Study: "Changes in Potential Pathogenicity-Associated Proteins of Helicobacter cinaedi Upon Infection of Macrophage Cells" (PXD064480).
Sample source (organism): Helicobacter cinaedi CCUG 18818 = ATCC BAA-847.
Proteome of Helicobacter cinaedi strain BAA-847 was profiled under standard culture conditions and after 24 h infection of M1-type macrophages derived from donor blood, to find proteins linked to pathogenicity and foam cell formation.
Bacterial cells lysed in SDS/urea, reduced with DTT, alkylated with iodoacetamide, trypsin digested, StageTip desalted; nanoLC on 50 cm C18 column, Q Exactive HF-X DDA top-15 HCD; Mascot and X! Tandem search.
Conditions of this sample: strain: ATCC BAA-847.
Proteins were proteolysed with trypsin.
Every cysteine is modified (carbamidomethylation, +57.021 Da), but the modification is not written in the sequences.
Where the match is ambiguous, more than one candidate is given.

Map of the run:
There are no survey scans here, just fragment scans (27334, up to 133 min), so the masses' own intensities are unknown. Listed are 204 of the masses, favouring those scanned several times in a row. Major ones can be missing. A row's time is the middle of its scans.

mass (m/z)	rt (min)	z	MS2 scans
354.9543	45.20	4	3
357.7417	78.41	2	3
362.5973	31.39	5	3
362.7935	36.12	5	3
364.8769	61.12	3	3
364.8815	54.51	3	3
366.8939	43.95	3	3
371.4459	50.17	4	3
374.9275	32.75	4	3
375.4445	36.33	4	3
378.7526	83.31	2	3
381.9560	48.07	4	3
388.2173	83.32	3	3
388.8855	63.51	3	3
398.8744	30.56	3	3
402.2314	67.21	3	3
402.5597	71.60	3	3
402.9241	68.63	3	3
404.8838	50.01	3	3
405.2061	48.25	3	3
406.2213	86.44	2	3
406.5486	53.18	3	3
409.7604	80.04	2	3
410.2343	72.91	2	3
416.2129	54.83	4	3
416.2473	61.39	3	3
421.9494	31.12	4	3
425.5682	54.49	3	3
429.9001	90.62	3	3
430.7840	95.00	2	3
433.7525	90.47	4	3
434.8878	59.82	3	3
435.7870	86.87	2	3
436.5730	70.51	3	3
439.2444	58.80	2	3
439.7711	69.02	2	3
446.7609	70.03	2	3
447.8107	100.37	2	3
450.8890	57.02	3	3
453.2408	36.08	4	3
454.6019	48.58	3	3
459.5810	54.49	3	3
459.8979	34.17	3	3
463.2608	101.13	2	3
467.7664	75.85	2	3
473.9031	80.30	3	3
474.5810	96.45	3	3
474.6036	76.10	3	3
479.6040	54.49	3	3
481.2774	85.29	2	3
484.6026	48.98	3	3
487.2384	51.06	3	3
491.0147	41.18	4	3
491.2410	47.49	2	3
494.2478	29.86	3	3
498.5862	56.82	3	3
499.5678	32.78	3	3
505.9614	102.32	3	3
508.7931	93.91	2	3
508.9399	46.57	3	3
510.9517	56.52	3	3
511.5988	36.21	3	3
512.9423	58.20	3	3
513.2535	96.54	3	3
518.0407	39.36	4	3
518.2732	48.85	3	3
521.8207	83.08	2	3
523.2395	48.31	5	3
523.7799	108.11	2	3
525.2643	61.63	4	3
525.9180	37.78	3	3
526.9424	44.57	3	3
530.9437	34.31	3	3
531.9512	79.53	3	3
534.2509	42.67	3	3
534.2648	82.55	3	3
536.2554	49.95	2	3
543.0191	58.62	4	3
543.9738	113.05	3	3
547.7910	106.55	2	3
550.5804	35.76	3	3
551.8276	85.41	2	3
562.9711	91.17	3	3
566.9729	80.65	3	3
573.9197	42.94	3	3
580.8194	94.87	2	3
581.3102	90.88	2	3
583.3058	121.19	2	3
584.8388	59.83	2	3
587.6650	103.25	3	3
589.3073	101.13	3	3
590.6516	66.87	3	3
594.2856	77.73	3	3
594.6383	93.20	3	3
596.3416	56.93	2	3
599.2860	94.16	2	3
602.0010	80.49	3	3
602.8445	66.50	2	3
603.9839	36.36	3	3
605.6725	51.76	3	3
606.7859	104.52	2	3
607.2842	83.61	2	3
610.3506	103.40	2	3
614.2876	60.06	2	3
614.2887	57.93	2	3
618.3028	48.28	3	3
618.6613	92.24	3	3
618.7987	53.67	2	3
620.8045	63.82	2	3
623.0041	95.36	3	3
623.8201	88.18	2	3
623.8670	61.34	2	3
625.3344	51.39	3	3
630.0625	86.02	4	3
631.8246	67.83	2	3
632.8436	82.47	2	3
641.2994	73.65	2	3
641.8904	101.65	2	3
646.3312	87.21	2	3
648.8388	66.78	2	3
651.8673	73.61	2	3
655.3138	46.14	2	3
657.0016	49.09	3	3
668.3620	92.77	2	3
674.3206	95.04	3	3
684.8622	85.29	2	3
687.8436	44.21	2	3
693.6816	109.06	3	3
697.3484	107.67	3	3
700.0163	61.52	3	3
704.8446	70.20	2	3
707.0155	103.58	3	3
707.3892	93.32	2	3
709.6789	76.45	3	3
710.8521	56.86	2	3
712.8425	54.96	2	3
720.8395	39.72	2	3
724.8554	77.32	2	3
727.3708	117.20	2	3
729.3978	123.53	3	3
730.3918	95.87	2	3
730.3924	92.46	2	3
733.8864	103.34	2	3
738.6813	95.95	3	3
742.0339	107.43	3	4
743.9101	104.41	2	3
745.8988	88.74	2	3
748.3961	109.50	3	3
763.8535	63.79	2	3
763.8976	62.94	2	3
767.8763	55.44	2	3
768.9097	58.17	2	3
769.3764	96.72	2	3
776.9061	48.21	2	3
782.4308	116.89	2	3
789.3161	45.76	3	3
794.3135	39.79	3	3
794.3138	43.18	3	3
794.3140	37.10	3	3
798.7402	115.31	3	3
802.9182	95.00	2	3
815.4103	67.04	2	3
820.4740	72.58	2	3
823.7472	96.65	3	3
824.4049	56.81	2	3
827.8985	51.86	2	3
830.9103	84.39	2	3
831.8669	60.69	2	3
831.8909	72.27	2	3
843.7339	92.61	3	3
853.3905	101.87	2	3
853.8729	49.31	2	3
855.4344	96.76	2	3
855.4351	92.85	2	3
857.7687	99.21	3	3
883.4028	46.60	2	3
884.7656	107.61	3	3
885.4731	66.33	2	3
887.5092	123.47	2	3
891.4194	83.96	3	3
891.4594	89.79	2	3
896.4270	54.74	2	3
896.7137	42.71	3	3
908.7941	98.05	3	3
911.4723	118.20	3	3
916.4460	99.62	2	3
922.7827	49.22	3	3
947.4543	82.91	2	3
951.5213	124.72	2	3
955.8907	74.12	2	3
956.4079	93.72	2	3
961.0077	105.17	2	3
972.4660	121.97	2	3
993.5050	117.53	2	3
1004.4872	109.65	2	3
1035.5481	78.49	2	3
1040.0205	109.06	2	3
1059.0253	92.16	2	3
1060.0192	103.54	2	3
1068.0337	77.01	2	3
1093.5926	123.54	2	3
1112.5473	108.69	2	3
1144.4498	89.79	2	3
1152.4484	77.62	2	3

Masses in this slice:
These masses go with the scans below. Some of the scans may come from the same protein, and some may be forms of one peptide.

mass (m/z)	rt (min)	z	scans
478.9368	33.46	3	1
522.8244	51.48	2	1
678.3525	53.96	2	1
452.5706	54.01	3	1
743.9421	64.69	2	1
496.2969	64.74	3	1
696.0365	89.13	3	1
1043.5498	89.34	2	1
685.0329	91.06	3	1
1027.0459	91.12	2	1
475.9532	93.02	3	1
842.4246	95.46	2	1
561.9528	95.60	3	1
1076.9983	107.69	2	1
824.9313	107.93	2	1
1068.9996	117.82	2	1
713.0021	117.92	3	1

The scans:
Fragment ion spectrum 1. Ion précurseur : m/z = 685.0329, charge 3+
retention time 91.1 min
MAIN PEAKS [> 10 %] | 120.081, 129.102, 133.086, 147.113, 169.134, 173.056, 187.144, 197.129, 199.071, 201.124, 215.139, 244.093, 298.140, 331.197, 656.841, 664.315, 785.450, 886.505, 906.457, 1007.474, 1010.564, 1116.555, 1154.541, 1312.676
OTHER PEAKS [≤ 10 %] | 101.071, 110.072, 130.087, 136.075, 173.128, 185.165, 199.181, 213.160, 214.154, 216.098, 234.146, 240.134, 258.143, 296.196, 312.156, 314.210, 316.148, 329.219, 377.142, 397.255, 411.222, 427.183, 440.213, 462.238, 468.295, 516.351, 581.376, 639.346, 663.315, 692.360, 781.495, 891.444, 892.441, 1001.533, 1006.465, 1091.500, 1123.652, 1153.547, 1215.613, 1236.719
Matched peaks: 147.113 (y1 +K); 516.351 (y5); 785.450 (y8 +PGD); 886.505 (y9 +T); 1001.533 (y10 +D); 1116.555 (y11 +D); 1215.613 (y12 +V); 1312.676 (y13 +P); 656.841 (y13++); 692.360 (y14++ +A); 173.056 (b2 +DG); 244.093 (b3 +A); 129.102 (y1-H2O); 130.087 (y1-NH3); 440.213 (b5-H2O); 216.098 (a3); 296.196 (internal-LTV-H2O); 312.156 (internal-PVD); 314.210 (internal-LTV); 427.183 (internal-PVDD)
Matches:
1) DGALTVIAPVDDTPGDKAGLK, almost certain
Source protein: Carboxy-terminal processing protease (HCBAA847_1247, A0AAI8MMK7)

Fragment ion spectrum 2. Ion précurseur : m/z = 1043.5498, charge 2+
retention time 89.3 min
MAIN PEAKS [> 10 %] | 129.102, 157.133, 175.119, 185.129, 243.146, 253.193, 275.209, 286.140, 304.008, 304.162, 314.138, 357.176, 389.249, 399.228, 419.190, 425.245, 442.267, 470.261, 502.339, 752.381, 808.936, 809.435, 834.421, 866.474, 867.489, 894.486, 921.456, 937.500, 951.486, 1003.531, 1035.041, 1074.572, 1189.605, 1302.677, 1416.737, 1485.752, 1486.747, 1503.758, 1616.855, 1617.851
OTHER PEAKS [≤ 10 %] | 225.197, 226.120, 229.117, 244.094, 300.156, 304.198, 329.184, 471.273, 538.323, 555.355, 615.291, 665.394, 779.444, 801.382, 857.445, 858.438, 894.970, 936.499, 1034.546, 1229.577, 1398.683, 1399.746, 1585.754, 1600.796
Matched peaks: 275.209 (y2 +KK); 389.249 (y3 +N); 502.339 (y4 +L); 665.394 (y5 +Y); 779.444 (y6 +N); 866.474 (y7 +S); 1003.531 (y8 +H); 1074.572 (y9 +A); 1189.605 (y10 +D); 1302.677 (y11 +L); 1416.737 (y12 +N); 1503.758 (y13 +S); 752.381 (y13++); 1616.855 (y14 +L); 808.936 (y14++); 951.486 (y17++ +DGL); 185.129 (b2 +AI); 300.156 (b3 +D); 357.176 (b4 +G); 470.261 (b5 +L); 129.102 (y1-H2O); 1485.752 (y13-H2O); 1486.747 (y13-NH3); 157.133 (a2); 329.184 (a4); 442.267 (a5); 1034.546 (parent-H2O++); 1035.041 (parent-NH3++); 229.117 (internal-ID); 243.146 (internal-NK); 286.140 (internal-IDG); 399.228 (internal-IDGL); 809.435 (y14++ iso1); 1617.851 (y14 iso1)
Matches:
1) AIDGLLSNLDAHSNYLNKK, almost certain
Source protein: Carboxy-terminal processing protease (HCBAA847_1247, A0AAI8MMK7)

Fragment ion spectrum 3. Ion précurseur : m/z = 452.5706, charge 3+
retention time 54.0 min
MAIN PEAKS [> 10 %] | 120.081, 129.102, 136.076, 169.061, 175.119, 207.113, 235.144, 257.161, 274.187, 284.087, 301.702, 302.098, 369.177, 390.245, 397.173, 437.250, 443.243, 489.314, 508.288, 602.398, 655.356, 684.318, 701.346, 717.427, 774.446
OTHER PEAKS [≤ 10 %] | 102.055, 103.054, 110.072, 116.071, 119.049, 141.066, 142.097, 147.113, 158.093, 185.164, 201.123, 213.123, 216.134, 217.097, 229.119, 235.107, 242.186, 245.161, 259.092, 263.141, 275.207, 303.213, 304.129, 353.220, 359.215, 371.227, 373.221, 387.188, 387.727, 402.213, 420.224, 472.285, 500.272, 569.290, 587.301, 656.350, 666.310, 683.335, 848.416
Matched peaks: 175.119 (y1 +R); 274.187 (y2 +V); 437.250 (y3 +Y); 508.288 (y4 +A); 655.356 (y5 +F); 242.186 (b2 +KI); 371.227 (b3 +E); 500.272 (b4 +E); 587.301 (b5 +S); 701.346 (b6 +N); 848.416 (b7 +F); 158.093 (y1-NH3); 257.161 (y2-NH3); 420.224 (y3-NH3); 353.220 (b3-H2O); 569.290 (b5-H2O); 683.335 (b6-H2O); 684.318 (b6-NH3); 207.113 (internal-AY-CO); 235.107 (internal-AY); 235.144 (internal-YV-CO); 259.092 (internal-EE); 263.141 (internal-YV); 102.055 (immonium E); 120.081 (immonium F); 136.076 (immonium Y)
Matches:
1) KIEESNFAYVR, almost certain
Source protein: Carboxy-terminal processing protease (HCBAA847_1247, A0AAI8MMK7)

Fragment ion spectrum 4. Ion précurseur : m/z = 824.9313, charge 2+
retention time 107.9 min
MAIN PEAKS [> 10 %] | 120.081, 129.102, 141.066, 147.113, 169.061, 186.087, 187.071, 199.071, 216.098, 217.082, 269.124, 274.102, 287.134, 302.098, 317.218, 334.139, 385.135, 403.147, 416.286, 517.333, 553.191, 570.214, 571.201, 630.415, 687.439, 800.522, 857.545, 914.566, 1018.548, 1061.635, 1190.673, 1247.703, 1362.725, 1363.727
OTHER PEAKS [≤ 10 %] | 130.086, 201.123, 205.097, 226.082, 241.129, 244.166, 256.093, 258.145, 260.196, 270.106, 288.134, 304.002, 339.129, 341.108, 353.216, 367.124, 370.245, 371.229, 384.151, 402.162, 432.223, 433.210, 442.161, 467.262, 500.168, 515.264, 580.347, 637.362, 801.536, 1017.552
Matched peaks: 147.113 (y1 +K); 260.196 (y2 +L); 317.218 (y3 +G); 416.286 (y4 +V); 517.333 (y5 +T); 630.415 (y6 +I); 687.439 (y7 +G); 800.522 (y8 +I); 857.545 (y9 +G); 914.566 (y10 +G); 1061.635 (y11 +F); 1190.673 (y12 +E); 1247.703 (y13 +G); 1362.725 (y14 +D); 186.087 (b2 +AN); 287.134 (b3 +T); 402.162 (b4 +D); 129.102 (y1-H2O); 130.086 (y1-NH3); 169.061 (b2-NH3); 269.124 (b3-H2O); 270.106 (b3-NH3); 384.151 (b4-H2O); 385.135 (b4-NH3); 442.161 (b5-NH3); 570.214 (b6-H2O); 571.201 (b6-NH3); 187.071 (internal-GE); 199.071 (internal-TD-H2O); 201.123 (internal-TV); 205.097 (internal-FG); 216.098 (internal-NT); 217.082 (internal-TD); 256.093 (internal-TDG-H2O); 258.145 (internal-TVG); 274.102 (internal-TDG); 302.098 (internal-DGE); 334.139 (internal-GEF); 371.229 (internal-GITV); 403.147 (internal-TDGE); 120.081 (immonium F); 1363.727 (y14 iso1)
Matches:
1) ANTDGEFGGIGITVGLK, almost certain
Source protein: Carboxy-terminal processing protease (HCBAA847_1247, A0AAI8MMK7)

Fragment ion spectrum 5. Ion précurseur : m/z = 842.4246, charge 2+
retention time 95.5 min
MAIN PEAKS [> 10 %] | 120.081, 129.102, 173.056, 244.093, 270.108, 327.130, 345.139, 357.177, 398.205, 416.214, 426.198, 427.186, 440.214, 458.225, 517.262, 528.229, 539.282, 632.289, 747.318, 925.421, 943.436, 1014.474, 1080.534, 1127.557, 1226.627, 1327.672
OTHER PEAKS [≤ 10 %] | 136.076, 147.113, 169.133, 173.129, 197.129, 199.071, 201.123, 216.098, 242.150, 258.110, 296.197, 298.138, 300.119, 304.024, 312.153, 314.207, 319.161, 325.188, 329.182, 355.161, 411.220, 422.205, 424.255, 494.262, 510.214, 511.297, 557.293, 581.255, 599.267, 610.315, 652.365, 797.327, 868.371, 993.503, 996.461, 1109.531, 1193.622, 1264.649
Relative to scan 1, the neutral mass is about 369.24 Da lighter. The peaks in common include that scan's b2, b3 and y1. Shifted by that mass: that scan's y8 to 416.214 (y4 here), y9 to 517.262 (y5 here), y10 to 632.289 (y6 here), y11 to 747.318 (y7 here), y13 to 943.436 (y9 here).
Matched peaks: 147.113 (y1 +K); 319.161 (y3 +GD); 416.214 (y4 +P); 517.262 (y5 +T); 632.289 (y6 +D); 747.318 (y7 +D); 943.436 (y9 +PV); 1014.474 (y10 +A); 1127.557 (y11 +I); 1226.627 (y12 +V); 1327.672 (y13 +T); 173.056 (b2 +DG); 244.093 (b3 +A); 357.177 (b4 +L); 458.225 (b5 +T); 557.293 (b6 +V); 129.102 (y1-H2O); 398.205 (y4-H2O); 925.421 (y9-H2O); 996.461 (y10-H2O); 440.214 (b5-H2O); 539.282 (b6-H2O); 652.365 (b7-H2O); 216.098 (a3); 329.182 (a4); 169.133 (internal-PV-CO); 173.129 (internal-TV-CO); 197.129 (internal-PV); 201.123 (internal-TV); 242.150 (internal-GAL); 270.108 (internal-PGD); 296.197 (internal-LTV-H2O); 312.153 (internal-PVD); 314.207 (internal-LTV); 528.229 (internal-PVDDT)
Matches:
1) DGALTVIAPVDDTPGDK, almost certain
Source protein: Carboxy-terminal processing protease (HCBAA847_1247, A0AAI8MMK7)
Further peaks fit a co-eluting peptide: FSGEALSGNSGFGIDVK (2+, m/z 842.91): 993.503 (y10); 1080.534 (y11); 1193.622 (y12); 1264.649 (y13)

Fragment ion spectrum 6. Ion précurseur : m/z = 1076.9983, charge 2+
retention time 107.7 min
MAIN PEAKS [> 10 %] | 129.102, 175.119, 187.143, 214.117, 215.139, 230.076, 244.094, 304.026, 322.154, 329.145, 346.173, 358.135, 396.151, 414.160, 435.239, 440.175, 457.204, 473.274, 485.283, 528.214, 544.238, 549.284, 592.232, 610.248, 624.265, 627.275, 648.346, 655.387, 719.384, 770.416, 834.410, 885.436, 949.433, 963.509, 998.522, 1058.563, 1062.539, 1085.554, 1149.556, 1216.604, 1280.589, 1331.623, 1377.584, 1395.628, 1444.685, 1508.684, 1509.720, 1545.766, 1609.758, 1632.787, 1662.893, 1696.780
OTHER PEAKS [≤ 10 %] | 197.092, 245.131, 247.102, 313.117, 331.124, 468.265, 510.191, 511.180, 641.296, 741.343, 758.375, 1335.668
Matched peaks: 175.119 (y1 +R); 322.154 (y2 +M(ox)); 435.239 (y3 +L); 549.284 (y4 +N); 648.346 (y5 +V); 719.384 (y6 +A); 834.410 (y7 +D); 949.433 (y8 +D); 1062.539 (y9 +I); 1149.556 (y10 +S); 1280.589 (y11 +M); 1395.628 (y12 +D); 1508.684 (y13 +I); 1609.758 (y14 +T); 1696.780 (y15 +S); 214.117 (b2 +VN); 329.145 (b3 +D); 457.204 (b4 +Q); 544.238 (b5 +S); 758.375 (b7 +TI); 485.283 (y4-CH4SO); 655.387 (y6-CH4SO); 770.416 (y7-CH4SO); 885.436 (y8-CH4SO); 998.522 (y9-CH4SO); 1085.554 (y10-CH4SO); 1216.604 (y11-CH4SO); 1331.623 (y12-CH4SO); 1632.787 (y15-CH4SO); 197.092 (b2-NH3); 440.175 (b4-NH3); 627.275 (b6-H2O); 741.343 (b7-NH3); 187.143 (internal-TI-CO); 215.139 (internal-TI); 230.076 (internal-ND); 244.094 (internal-DQ); 331.124 (internal-DQS); 358.135 (internal-NDQ)
Matches:
1) VNDQSTIDMSIDDAVNLM(ox)R, almost certain
Source protein: Carboxy-terminal processing protease (HCBAA847_1247, A0AAI8MMK7)

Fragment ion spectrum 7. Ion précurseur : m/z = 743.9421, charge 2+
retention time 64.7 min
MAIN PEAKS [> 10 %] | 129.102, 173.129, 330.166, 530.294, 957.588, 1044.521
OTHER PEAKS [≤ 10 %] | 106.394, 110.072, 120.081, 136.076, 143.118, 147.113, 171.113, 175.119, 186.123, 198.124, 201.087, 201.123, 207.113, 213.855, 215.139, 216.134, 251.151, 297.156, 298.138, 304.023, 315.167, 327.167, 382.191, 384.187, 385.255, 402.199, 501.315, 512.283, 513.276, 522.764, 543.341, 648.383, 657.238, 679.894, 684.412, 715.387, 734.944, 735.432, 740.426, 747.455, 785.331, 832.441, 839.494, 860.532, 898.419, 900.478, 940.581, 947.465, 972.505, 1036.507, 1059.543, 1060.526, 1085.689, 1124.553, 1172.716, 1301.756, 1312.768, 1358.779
Matched peaks: 175.119 (y1 +R); 501.315 (y4 +NIV); 648.383 (y5 +F); 747.455 (y6 +V); 860.532 (y7 +L); 957.588 (y8 +P); 1085.689 (y9 +K); 543.341 (y9++); 1172.716 (y10 +S); 1301.756 (y11 +E); 1358.779 (y12 +G); 679.894 (y12++); 186.123 (b2 +KG); 315.167 (b3 +E); 402.199 (b4 +S); 530.294 (b5 +K); 740.426 (b7 +PL); 839.494 (b8 +V); 1312.768 (b12); 297.156 (b3-H2O); 298.138 (b3-NH3); 384.187 (b4-H2O); 512.283 (b5-H2O); 734.944 (parent-H2O++); 735.432 (parent-NH3++); 198.124 (internal-SK-H2O); 216.134 (internal-SK); 684.412 (internal-PLVFNI); 120.081 (immonium F)
Matches:
1) KGESKPLVFNIVR, almost certain
Source protein: Carboxy-terminal processing protease (HCBAA847_1247, A0AAI8MMK7)

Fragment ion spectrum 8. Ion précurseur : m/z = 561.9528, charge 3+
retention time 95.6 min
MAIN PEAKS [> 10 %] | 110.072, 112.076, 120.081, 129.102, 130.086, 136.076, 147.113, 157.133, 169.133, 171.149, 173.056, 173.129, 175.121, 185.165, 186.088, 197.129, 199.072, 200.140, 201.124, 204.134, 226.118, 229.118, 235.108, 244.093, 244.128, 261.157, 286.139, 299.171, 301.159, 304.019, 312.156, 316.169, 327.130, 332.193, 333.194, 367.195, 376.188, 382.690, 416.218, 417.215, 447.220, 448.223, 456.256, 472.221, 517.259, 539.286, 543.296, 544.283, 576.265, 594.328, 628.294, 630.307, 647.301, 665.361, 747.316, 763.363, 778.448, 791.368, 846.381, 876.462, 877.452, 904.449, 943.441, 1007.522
The same neutral mass as scan 5, at another charge and at about the same time. Recurring here: that scan's b2, b3, y1, y4, y5, y7 and y9.
Matched peaks: 147.113 (y1 +K); 416.218 (y4 +PGD); 517.259 (y5 +T); 747.316 (y7 +DD); 846.381 (y8 +V); 943.441 (y9 +P); 472.221 (y9++); 173.056 (b2 +DG); 244.093 (b3 +A); 129.102 (y1-H2O); 130.086 (y1-NH3); 244.128 (y2-H2O); 539.286 (b6-H2O); 312.156 (internal-PVD)
Matches:
1) DGALTVIAPVDDTPGDK, almost certain
Source protein: Carboxy-terminal processing protease (HCBAA847_1247, A0AAI8MMK7)

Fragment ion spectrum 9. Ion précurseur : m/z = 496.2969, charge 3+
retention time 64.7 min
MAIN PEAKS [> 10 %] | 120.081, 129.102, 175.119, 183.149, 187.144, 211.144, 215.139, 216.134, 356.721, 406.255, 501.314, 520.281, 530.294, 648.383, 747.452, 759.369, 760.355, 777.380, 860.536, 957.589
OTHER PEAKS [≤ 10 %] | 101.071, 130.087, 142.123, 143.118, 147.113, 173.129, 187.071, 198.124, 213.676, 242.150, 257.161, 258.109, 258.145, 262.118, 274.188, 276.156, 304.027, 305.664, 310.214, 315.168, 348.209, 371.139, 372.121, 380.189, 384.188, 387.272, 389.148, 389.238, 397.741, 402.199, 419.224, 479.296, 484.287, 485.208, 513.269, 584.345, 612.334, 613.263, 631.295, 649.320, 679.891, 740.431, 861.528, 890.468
Same neutral mass as scan 7, in a different charge state and at about the same time. Shared peaks include that scan's b7, y1, y4, y5, y6, y7, y8 and y12++.
Matched peaks: 175.119 (y1 +R); 274.188 (y2 +V); 387.272 (y3 +I); 501.314 (y4 +N); 648.383 (y5 +F); 747.452 (y6 +V); 860.536 (y7 +L); 957.589 (y8 +P); 479.296 (y8++); 679.891 (y12++); 315.168 (b3 +KGE); 402.199 (b4 +S); 530.294 (b5 +K); 740.431 (b7 +PL); 257.161 (y2-NH3); 484.287 (y4-NH3); 384.188 (b4-H2O); 513.269 (b5-NH3); 305.664 (b6-NH3++); 310.214 (internal-PLV); 120.081 (immonium F)
Matches:
1) KGESKPLVFNIVR, almost certain
Source protein: Carboxy-terminal processing protease (HCBAA847_1247, A0AAI8MMK7)
Further peaks fit a co-eluting peptide: TLQEMLEK (2+, m/z 496.26): 147.113 (y1); 215.139 (b2); 276.156 (y2); 389.238 (y3); 520.281 (y4); 649.320 (y5); 777.380 (y6); 890.468 (y7)

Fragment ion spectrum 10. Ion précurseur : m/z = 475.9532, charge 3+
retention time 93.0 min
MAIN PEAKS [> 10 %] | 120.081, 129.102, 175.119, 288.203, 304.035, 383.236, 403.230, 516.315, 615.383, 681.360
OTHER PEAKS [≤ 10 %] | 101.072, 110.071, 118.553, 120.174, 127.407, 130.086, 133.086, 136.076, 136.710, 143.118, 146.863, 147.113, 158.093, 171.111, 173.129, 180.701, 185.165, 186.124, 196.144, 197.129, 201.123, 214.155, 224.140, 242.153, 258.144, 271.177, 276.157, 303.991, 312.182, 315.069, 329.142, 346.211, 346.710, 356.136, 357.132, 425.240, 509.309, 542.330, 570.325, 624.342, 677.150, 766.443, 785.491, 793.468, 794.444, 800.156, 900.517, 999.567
Matched peaks: 175.119 (y1 +R); 288.203 (y2 +L); 403.230 (y3 +D); 516.315 (y4 +L); 615.383 (y5 +V); 785.491 (y7 +GI); 900.517 (y8 +D); 242.153 (b2 +QL); 158.093 (y1-NH3); 224.140 (b2-H2O); 509.309 (b5-NH3); 624.342 (b6-NH3); 312.182 (b6-H2O++); 681.360 (b7-NH3); 794.444 (b8-NH3); 101.072 (a1); 214.155 (a2); 271.177 (a3); 143.118 (internal-LG-CO); 171.111 (internal-LG); 186.124 (internal-GK)
Matches:
1) QLGKVDGIVLDLR, almost certain
Source protein: Carboxy-terminal processing protease (HCBAA847_1247, A0AAI8MMK7)

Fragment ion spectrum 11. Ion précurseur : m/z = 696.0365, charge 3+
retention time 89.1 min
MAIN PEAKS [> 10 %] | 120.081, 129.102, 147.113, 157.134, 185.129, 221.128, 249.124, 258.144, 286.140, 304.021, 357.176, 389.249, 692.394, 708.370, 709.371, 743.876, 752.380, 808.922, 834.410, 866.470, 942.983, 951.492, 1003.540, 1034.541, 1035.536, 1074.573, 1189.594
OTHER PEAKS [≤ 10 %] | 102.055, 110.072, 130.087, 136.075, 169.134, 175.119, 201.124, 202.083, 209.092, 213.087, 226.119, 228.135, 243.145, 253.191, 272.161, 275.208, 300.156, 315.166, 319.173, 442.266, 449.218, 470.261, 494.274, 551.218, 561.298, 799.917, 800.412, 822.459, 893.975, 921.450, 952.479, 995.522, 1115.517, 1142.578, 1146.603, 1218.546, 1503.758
The same neutral mass as scan 2, in a different charge state and at about the same time. Shared peaks include scan 2's y7, y8, y9, y10, y13, y13++, y14++ and y17++.
Matched peaks: 147.113 (y1 +K); 275.208 (y2 +K); 389.249 (y3 +N); 866.470 (y7); 1003.540 (y8 +H); 1074.573 (y9 +A); 1189.594 (y10 +D); 1503.758 (y13 +SNL); 752.380 (y13++); 808.922 (y14++ +L); 893.975 (y16++ +GL); 951.492 (y17++ +D); 185.129 (b2 +AI); 300.156 (b3 +D); 357.176 (b4 +G); 470.261 (b5 +L); 129.102 (y1-H2O); 130.087 (y1-NH3); 799.917 (y14-H2O++); 800.412 (y14-NH3++); 942.983 (y17-NH3++); 157.134 (a2); 272.161 (a3); 442.266 (a5); 201.124 (internal-LS); 202.083 (internal-SN); 228.135 (internal-NL); 243.145 (internal-NK); 286.140 (internal-IDG); 315.166 (internal-LSN); 110.072 (immonium H); 136.075 (immonium Y)
Matches:
1) AIDGLLSNLDAHSNYLNKK, almost certain
Source protein: Carboxy-terminal processing protease (HCBAA847_1247, A0AAI8MMK7)

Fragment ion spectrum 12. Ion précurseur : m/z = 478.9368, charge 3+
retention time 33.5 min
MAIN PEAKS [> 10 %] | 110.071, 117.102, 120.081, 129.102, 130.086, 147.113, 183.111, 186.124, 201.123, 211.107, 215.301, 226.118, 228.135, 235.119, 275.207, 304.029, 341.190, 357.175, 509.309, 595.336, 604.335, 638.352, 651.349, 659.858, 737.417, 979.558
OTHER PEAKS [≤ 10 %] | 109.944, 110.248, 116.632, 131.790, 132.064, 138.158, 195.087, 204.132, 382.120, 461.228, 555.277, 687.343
Matched peaks: 147.113 (y1 +K); 275.207 (y2 +K); 509.309 (y4 +SF); 638.352 (y5 +E); 737.417 (y6 +V); 979.558 (y8 +NK); 604.335 (y10++ +EV); 228.135 (b2 +VQ); 357.175 (b3 +E); 129.102 (y1-H2O); 130.086 (y1-NH3); 595.336 (y10-H2O++); 659.858 (y11-NH3++); 211.107 (b2-NH3); 120.081 (immonium F)
Matches:
1) VQEVNKVESFKK, almost certain
Source protein: Carboxy-terminal processing protease (HCBAA847_1247, A0AAI8MMK7)

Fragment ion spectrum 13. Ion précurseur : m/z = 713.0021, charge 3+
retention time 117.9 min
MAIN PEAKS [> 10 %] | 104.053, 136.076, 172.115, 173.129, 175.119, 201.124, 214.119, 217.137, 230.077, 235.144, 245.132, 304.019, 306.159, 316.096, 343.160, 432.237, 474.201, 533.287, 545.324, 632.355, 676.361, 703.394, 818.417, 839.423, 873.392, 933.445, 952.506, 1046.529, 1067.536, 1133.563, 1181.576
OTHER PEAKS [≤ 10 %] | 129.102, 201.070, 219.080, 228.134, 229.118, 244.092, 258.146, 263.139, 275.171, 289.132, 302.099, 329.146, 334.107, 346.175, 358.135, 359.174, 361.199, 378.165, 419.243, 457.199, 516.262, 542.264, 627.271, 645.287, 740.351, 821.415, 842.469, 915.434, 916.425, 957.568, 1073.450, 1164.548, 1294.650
Relative to scan 6, the neutral mass is about 16.00 Da lighter. Recurring here: scan 6's b2, b3, b4 and y1. Moved by the same mass: that scan's y2 to 306.159, y3 to 419.243, y4 to 533.287, y5 to 632.355, y6 to 703.394.
Matched peaks: 175.119 (y1 +R); 306.159 (y2 +M); 419.243 (y3 +L); 533.287 (y4 +N); 632.355 (y5 +V); 703.394 (y6 +A); 818.417 (y7 +D); 933.445 (y8 +D); 1046.529 (y9 +I); 1133.563 (y10 +S); 214.119 (b2 +VN); 329.146 (b3 +D); 457.199 (b4 +Q); 645.287 (b6 +ST); 873.392 (b8 +ID); 289.132 (y2-NH3); 516.262 (y4-NH3); 915.434 (y8-H2O); 916.425 (y8-NH3); 627.271 (b6-H2O); 740.351 (b7-H2O); 1073.450 (b10-H2O); 302.099 (internal-DDA); 316.096 (internal-DMS-H2O); 334.107 (internal-DMS); 358.135 (internal-NDQ); 359.174 (internal-NLM); 104.053 (immonium M)
Matches:
1) VNDQSTIDMSIDDAVNLMR, almost certain
Source protein: Carboxy-terminal processing protease (HCBAA847_1247, A0AAI8MMK7)

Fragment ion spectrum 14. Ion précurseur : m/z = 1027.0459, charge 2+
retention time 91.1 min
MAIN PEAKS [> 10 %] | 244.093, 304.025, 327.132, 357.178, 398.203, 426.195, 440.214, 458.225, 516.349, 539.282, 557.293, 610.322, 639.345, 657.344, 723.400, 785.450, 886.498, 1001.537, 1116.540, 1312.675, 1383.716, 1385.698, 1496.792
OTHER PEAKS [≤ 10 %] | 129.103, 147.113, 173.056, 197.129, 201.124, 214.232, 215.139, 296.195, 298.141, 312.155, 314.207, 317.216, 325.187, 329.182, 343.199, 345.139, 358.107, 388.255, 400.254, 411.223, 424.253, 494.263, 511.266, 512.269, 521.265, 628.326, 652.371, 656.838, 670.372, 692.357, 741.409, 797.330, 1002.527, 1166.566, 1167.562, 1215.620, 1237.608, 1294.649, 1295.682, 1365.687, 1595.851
The same neutral mass as scan 1, at another charge and at about the same time. The peaks in common include that scan's y8, y9, y10, y11, y12, y13, y13++ and y14++.
Matched peaks: 147.113 (y1 +K); 317.216 (y3 +GL); 388.255 (y4 +A); 516.349 (y5 +K); 785.450 (y8 +PGD); 886.498 (y9 +T); 1001.537 (y10 +D); 1116.540 (y11 +D); 1215.620 (y12 +V); 1312.675 (y13 +P); 656.838 (y13++); 1383.716 (y14 +A); 692.357 (y14++); 1496.792 (y15 +I); 1595.851 (y16 +V); 173.056 (b2 +DG); 244.093 (b3 +A); 357.178 (b4 +L); 458.225 (b5 +T); 557.293 (b6 +V); 670.372 (b7 +I); 741.409 (b8 +A); 1365.687 (b14); 129.103 (y1-H2O); 1294.649 (y13-H2O); 440.214 (b5-H2O); 539.282 (b6-H2O); 652.371 (b7-H2O); 723.400 (b8-H2O); 329.182 (a4); 197.129 (internal-PV); 201.124 (internal-TV); 215.139 (internal-LT); 296.195 (internal-LTV-H2O); 312.155 (internal-PVD); 314.207 (internal-LTV); 343.199 (internal-GALT); 398.203 (internal-PGDK); 657.344 (y13++ iso1)
Matches:
1) DGALTVIAPVDDTPGDKAGLK, almost certain
Source protein: Carboxy-terminal processing protease (HCBAA847_1247, A0AAI8MMK7)

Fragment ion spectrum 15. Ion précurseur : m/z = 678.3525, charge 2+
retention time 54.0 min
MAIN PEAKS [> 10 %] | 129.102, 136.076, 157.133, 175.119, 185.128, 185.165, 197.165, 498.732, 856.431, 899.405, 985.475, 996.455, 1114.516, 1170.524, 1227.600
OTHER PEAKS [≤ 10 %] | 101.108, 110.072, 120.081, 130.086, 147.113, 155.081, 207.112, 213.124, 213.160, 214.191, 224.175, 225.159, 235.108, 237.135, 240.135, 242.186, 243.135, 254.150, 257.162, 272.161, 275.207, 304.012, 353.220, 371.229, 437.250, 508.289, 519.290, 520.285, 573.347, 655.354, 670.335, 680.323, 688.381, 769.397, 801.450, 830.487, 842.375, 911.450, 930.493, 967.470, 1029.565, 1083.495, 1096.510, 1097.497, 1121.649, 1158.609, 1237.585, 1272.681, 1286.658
The same neutral mass as scan 3, at another charge and at about the same time. Shared peaks include scan 3's b2, b3, y1, y3, y4 and y5.
Matched peaks: 175.119 (y1 +R); 437.250 (y3 +YV); 508.289 (y4 +A); 655.354 (y5 +F); 769.397 (y6 +N); 856.431 (y7 +S); 985.475 (y8 +E); 1114.516 (y9 +E); 1227.600 (y10 +I); 242.186 (b2 +KI); 371.229 (b3 +E); 257.162 (y2-NH3); 967.470 (y8-H2O); 1096.510 (y9-H2O); 1097.497 (y9-NH3); 224.175 (b2-H2O); 225.159 (b2-NH3); 353.220 (b3-H2O); 101.108 (a1); 214.191 (a2); 207.112 (internal-AY-CO); 235.108 (internal-AY); 243.135 (internal-IE); 120.081 (immonium F); 136.076 (immonium Y)
Matches:
1) KIEESNFAYVR, almost certain
Source protein: Carboxy-terminal processing protease (HCBAA847_1247, A0AAI8MMK7)

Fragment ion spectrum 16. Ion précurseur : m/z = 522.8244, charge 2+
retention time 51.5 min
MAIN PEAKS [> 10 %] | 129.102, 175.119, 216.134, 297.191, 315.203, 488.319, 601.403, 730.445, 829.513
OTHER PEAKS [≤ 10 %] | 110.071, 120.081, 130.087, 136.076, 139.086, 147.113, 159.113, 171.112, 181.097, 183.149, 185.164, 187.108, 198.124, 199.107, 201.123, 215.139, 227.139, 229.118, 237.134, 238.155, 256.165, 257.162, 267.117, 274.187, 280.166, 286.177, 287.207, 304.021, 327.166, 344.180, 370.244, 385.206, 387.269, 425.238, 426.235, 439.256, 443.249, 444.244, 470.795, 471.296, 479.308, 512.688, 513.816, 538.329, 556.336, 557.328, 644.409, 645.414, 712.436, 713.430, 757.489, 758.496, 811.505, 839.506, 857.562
Matched peaks: 175.119 (y1 +R); 274.187 (y2 +V); 387.269 (y3 +I); 488.319 (y4 +T); 601.403 (y5 +L); 730.445 (y6 +E); 829.513 (y7 +V); 479.308 (y8++ +K); 216.134 (b2 +SK); 315.203 (b3 +V); 444.244 (b4 +E); 557.328 (b5 +L); 257.162 (y2-NH3); 370.244 (y3-NH3); 471.296 (y4-NH3); 712.436 (y6-H2O); 811.505 (y7-H2O); 470.795 (y8-NH3++); 198.124 (b2-H2O); 199.107 (b2-NH3); 297.191 (b3-H2O); 426.235 (b4-H2O); 287.207 (a3); 513.816 (parent-H2O++); 201.123 (internal-VE-CO); 215.139 (internal-LT); 229.118 (internal-VE); 344.180 (internal-ELT); 443.249 (internal-VELT)
Matches:
1) SKVELTIVR, almost certain
Source protein: Carboxy-terminal processing protease (HCBAA847_1247, A0AAI8MMK7)

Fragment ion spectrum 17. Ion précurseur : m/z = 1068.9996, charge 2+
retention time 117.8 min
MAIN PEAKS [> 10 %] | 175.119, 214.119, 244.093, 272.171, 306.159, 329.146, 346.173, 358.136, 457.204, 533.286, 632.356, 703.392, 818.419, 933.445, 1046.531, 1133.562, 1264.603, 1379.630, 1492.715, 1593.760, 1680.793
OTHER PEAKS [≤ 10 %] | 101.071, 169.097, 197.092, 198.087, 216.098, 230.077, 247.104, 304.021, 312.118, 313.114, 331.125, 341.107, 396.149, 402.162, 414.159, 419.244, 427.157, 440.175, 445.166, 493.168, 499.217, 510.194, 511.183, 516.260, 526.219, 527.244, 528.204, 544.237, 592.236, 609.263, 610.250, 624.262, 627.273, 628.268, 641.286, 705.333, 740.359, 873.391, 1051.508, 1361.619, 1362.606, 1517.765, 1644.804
The same neutral mass as scan 13, in a different charge state and at about the same time. Shared peaks include that scan's y3, y4, y5, y6, y7, y8, y9 and y10.
Matched peaks: 175.119 (y1 +R); 306.159 (y2 +M); 419.244 (y3 +L); 533.286 (y4 +N); 632.356 (y5 +V); 703.392 (y6 +A); 818.419 (y7 +D); 933.445 (y8 +D); 1046.531 (y9 +I); 1133.562 (y10 +S); 1264.603 (y11 +M); 1379.630 (y12 +D); 1492.715 (y13 +I); 1593.760 (y14 +T); 1680.793 (y15 +S); 214.119 (b2 +VN); 329.146 (b3 +D); 457.204 (b4 +Q); 544.237 (b5 +S); 873.391 (b8 +TID); 516.260 (y4-NH3); 1361.619 (y12-H2O); 1362.606 (y12-NH3); 197.092 (b2-NH3); 312.118 (b3-NH3); 440.175 (b4-NH3); 627.273 (b6-H2O); 740.359 (b7-H2O); 198.087 (internal-QS-H2O); 216.098 (internal-QS); 230.077 (internal-ND); 244.093 (internal-DQ); 313.114 (internal-DQS-H2O); 331.125 (internal-DQS); 358.136 (internal-NDQ); 445.166 (internal-NDQS); 101.071 (immonium Q)
Matches:
1) VNDQSTIDMSIDDAVNLMR, almost certain
Source protein: Carboxy-terminal processing protease (HCBAA847_1247, A0AAI8MMK7)

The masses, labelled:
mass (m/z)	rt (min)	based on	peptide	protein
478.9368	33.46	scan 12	VQEVNKVESFKK	Carboxy-terminal processing protease (A0AAI8MMK7)
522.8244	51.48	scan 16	SKVELTIVR	Carboxy-terminal processing protease (A0AAI8MMK7)
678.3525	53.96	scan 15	KIEESNFAYVR	Carboxy-terminal processing protease (A0AAI8MMK7)
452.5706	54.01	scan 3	KIEESNFAYVR	Carboxy-terminal processing protease (A0AAI8MMK7)
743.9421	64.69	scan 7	KGESKPLVFNIVR	Carboxy-terminal processing protease (A0AAI8MMK7)
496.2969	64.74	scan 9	KGESKPLVFNIVR	Carboxy-terminal processing protease (A0AAI8MMK7)
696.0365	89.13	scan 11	AIDGLLSNLDAHSNYLNKK	Carboxy-terminal processing protease (A0AAI8MMK7)
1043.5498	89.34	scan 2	AIDGLLSNLDAHSNYLNKK	Carboxy-terminal processing protease (A0AAI8MMK7)
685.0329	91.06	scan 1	DGALTVIAPVDDTPGDKAGLK	Carboxy-terminal processing protease (A0AAI8MMK7)
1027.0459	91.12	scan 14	DGALTVIAPVDDTPGDKAGLK	Carboxy-terminal processing protease (A0AAI8MMK7)
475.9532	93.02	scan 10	QLGKVDGIVLDLR	Carboxy-terminal processing protease (A0AAI8MMK7)
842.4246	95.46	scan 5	DGALTVIAPVDDTPGDK	Carboxy-terminal processing protease (A0AAI8MMK7)
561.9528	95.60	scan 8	DGALTVIAPVDDTPGDK	Carboxy-terminal processing protease (A0AAI8MMK7)
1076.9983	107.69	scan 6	VNDQSTIDMSIDDAVNLM(ox)R	Carboxy-terminal processing protease (A0AAI8MMK7)
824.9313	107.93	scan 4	ANTDGEFGGIGITVGLK	Carboxy-terminal processing protease (A0AAI8MMK7)
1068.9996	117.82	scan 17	VNDQSTIDMSIDDAVNLMR	Carboxy-terminal processing protease (A0AAI8MMK7)
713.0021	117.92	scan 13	VNDQSTIDMSIDDAVNLMR	Carboxy-terminal processing protease (A0AAI8MMK7)

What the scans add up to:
- Scans 1, 2, 3, 4, 5, 6, 7, 8, 9, 10, 11, 12, 13, 14, 15, 16 and 17: 10 peptides of Carboxy-terminal processing protease (HCBAA847_1247, A0AAI8MMK7). These scans cover residues 38-49, 74-92, 99-136, 144-162, 167-188, 200-210 and 228-240 of its 450 residues.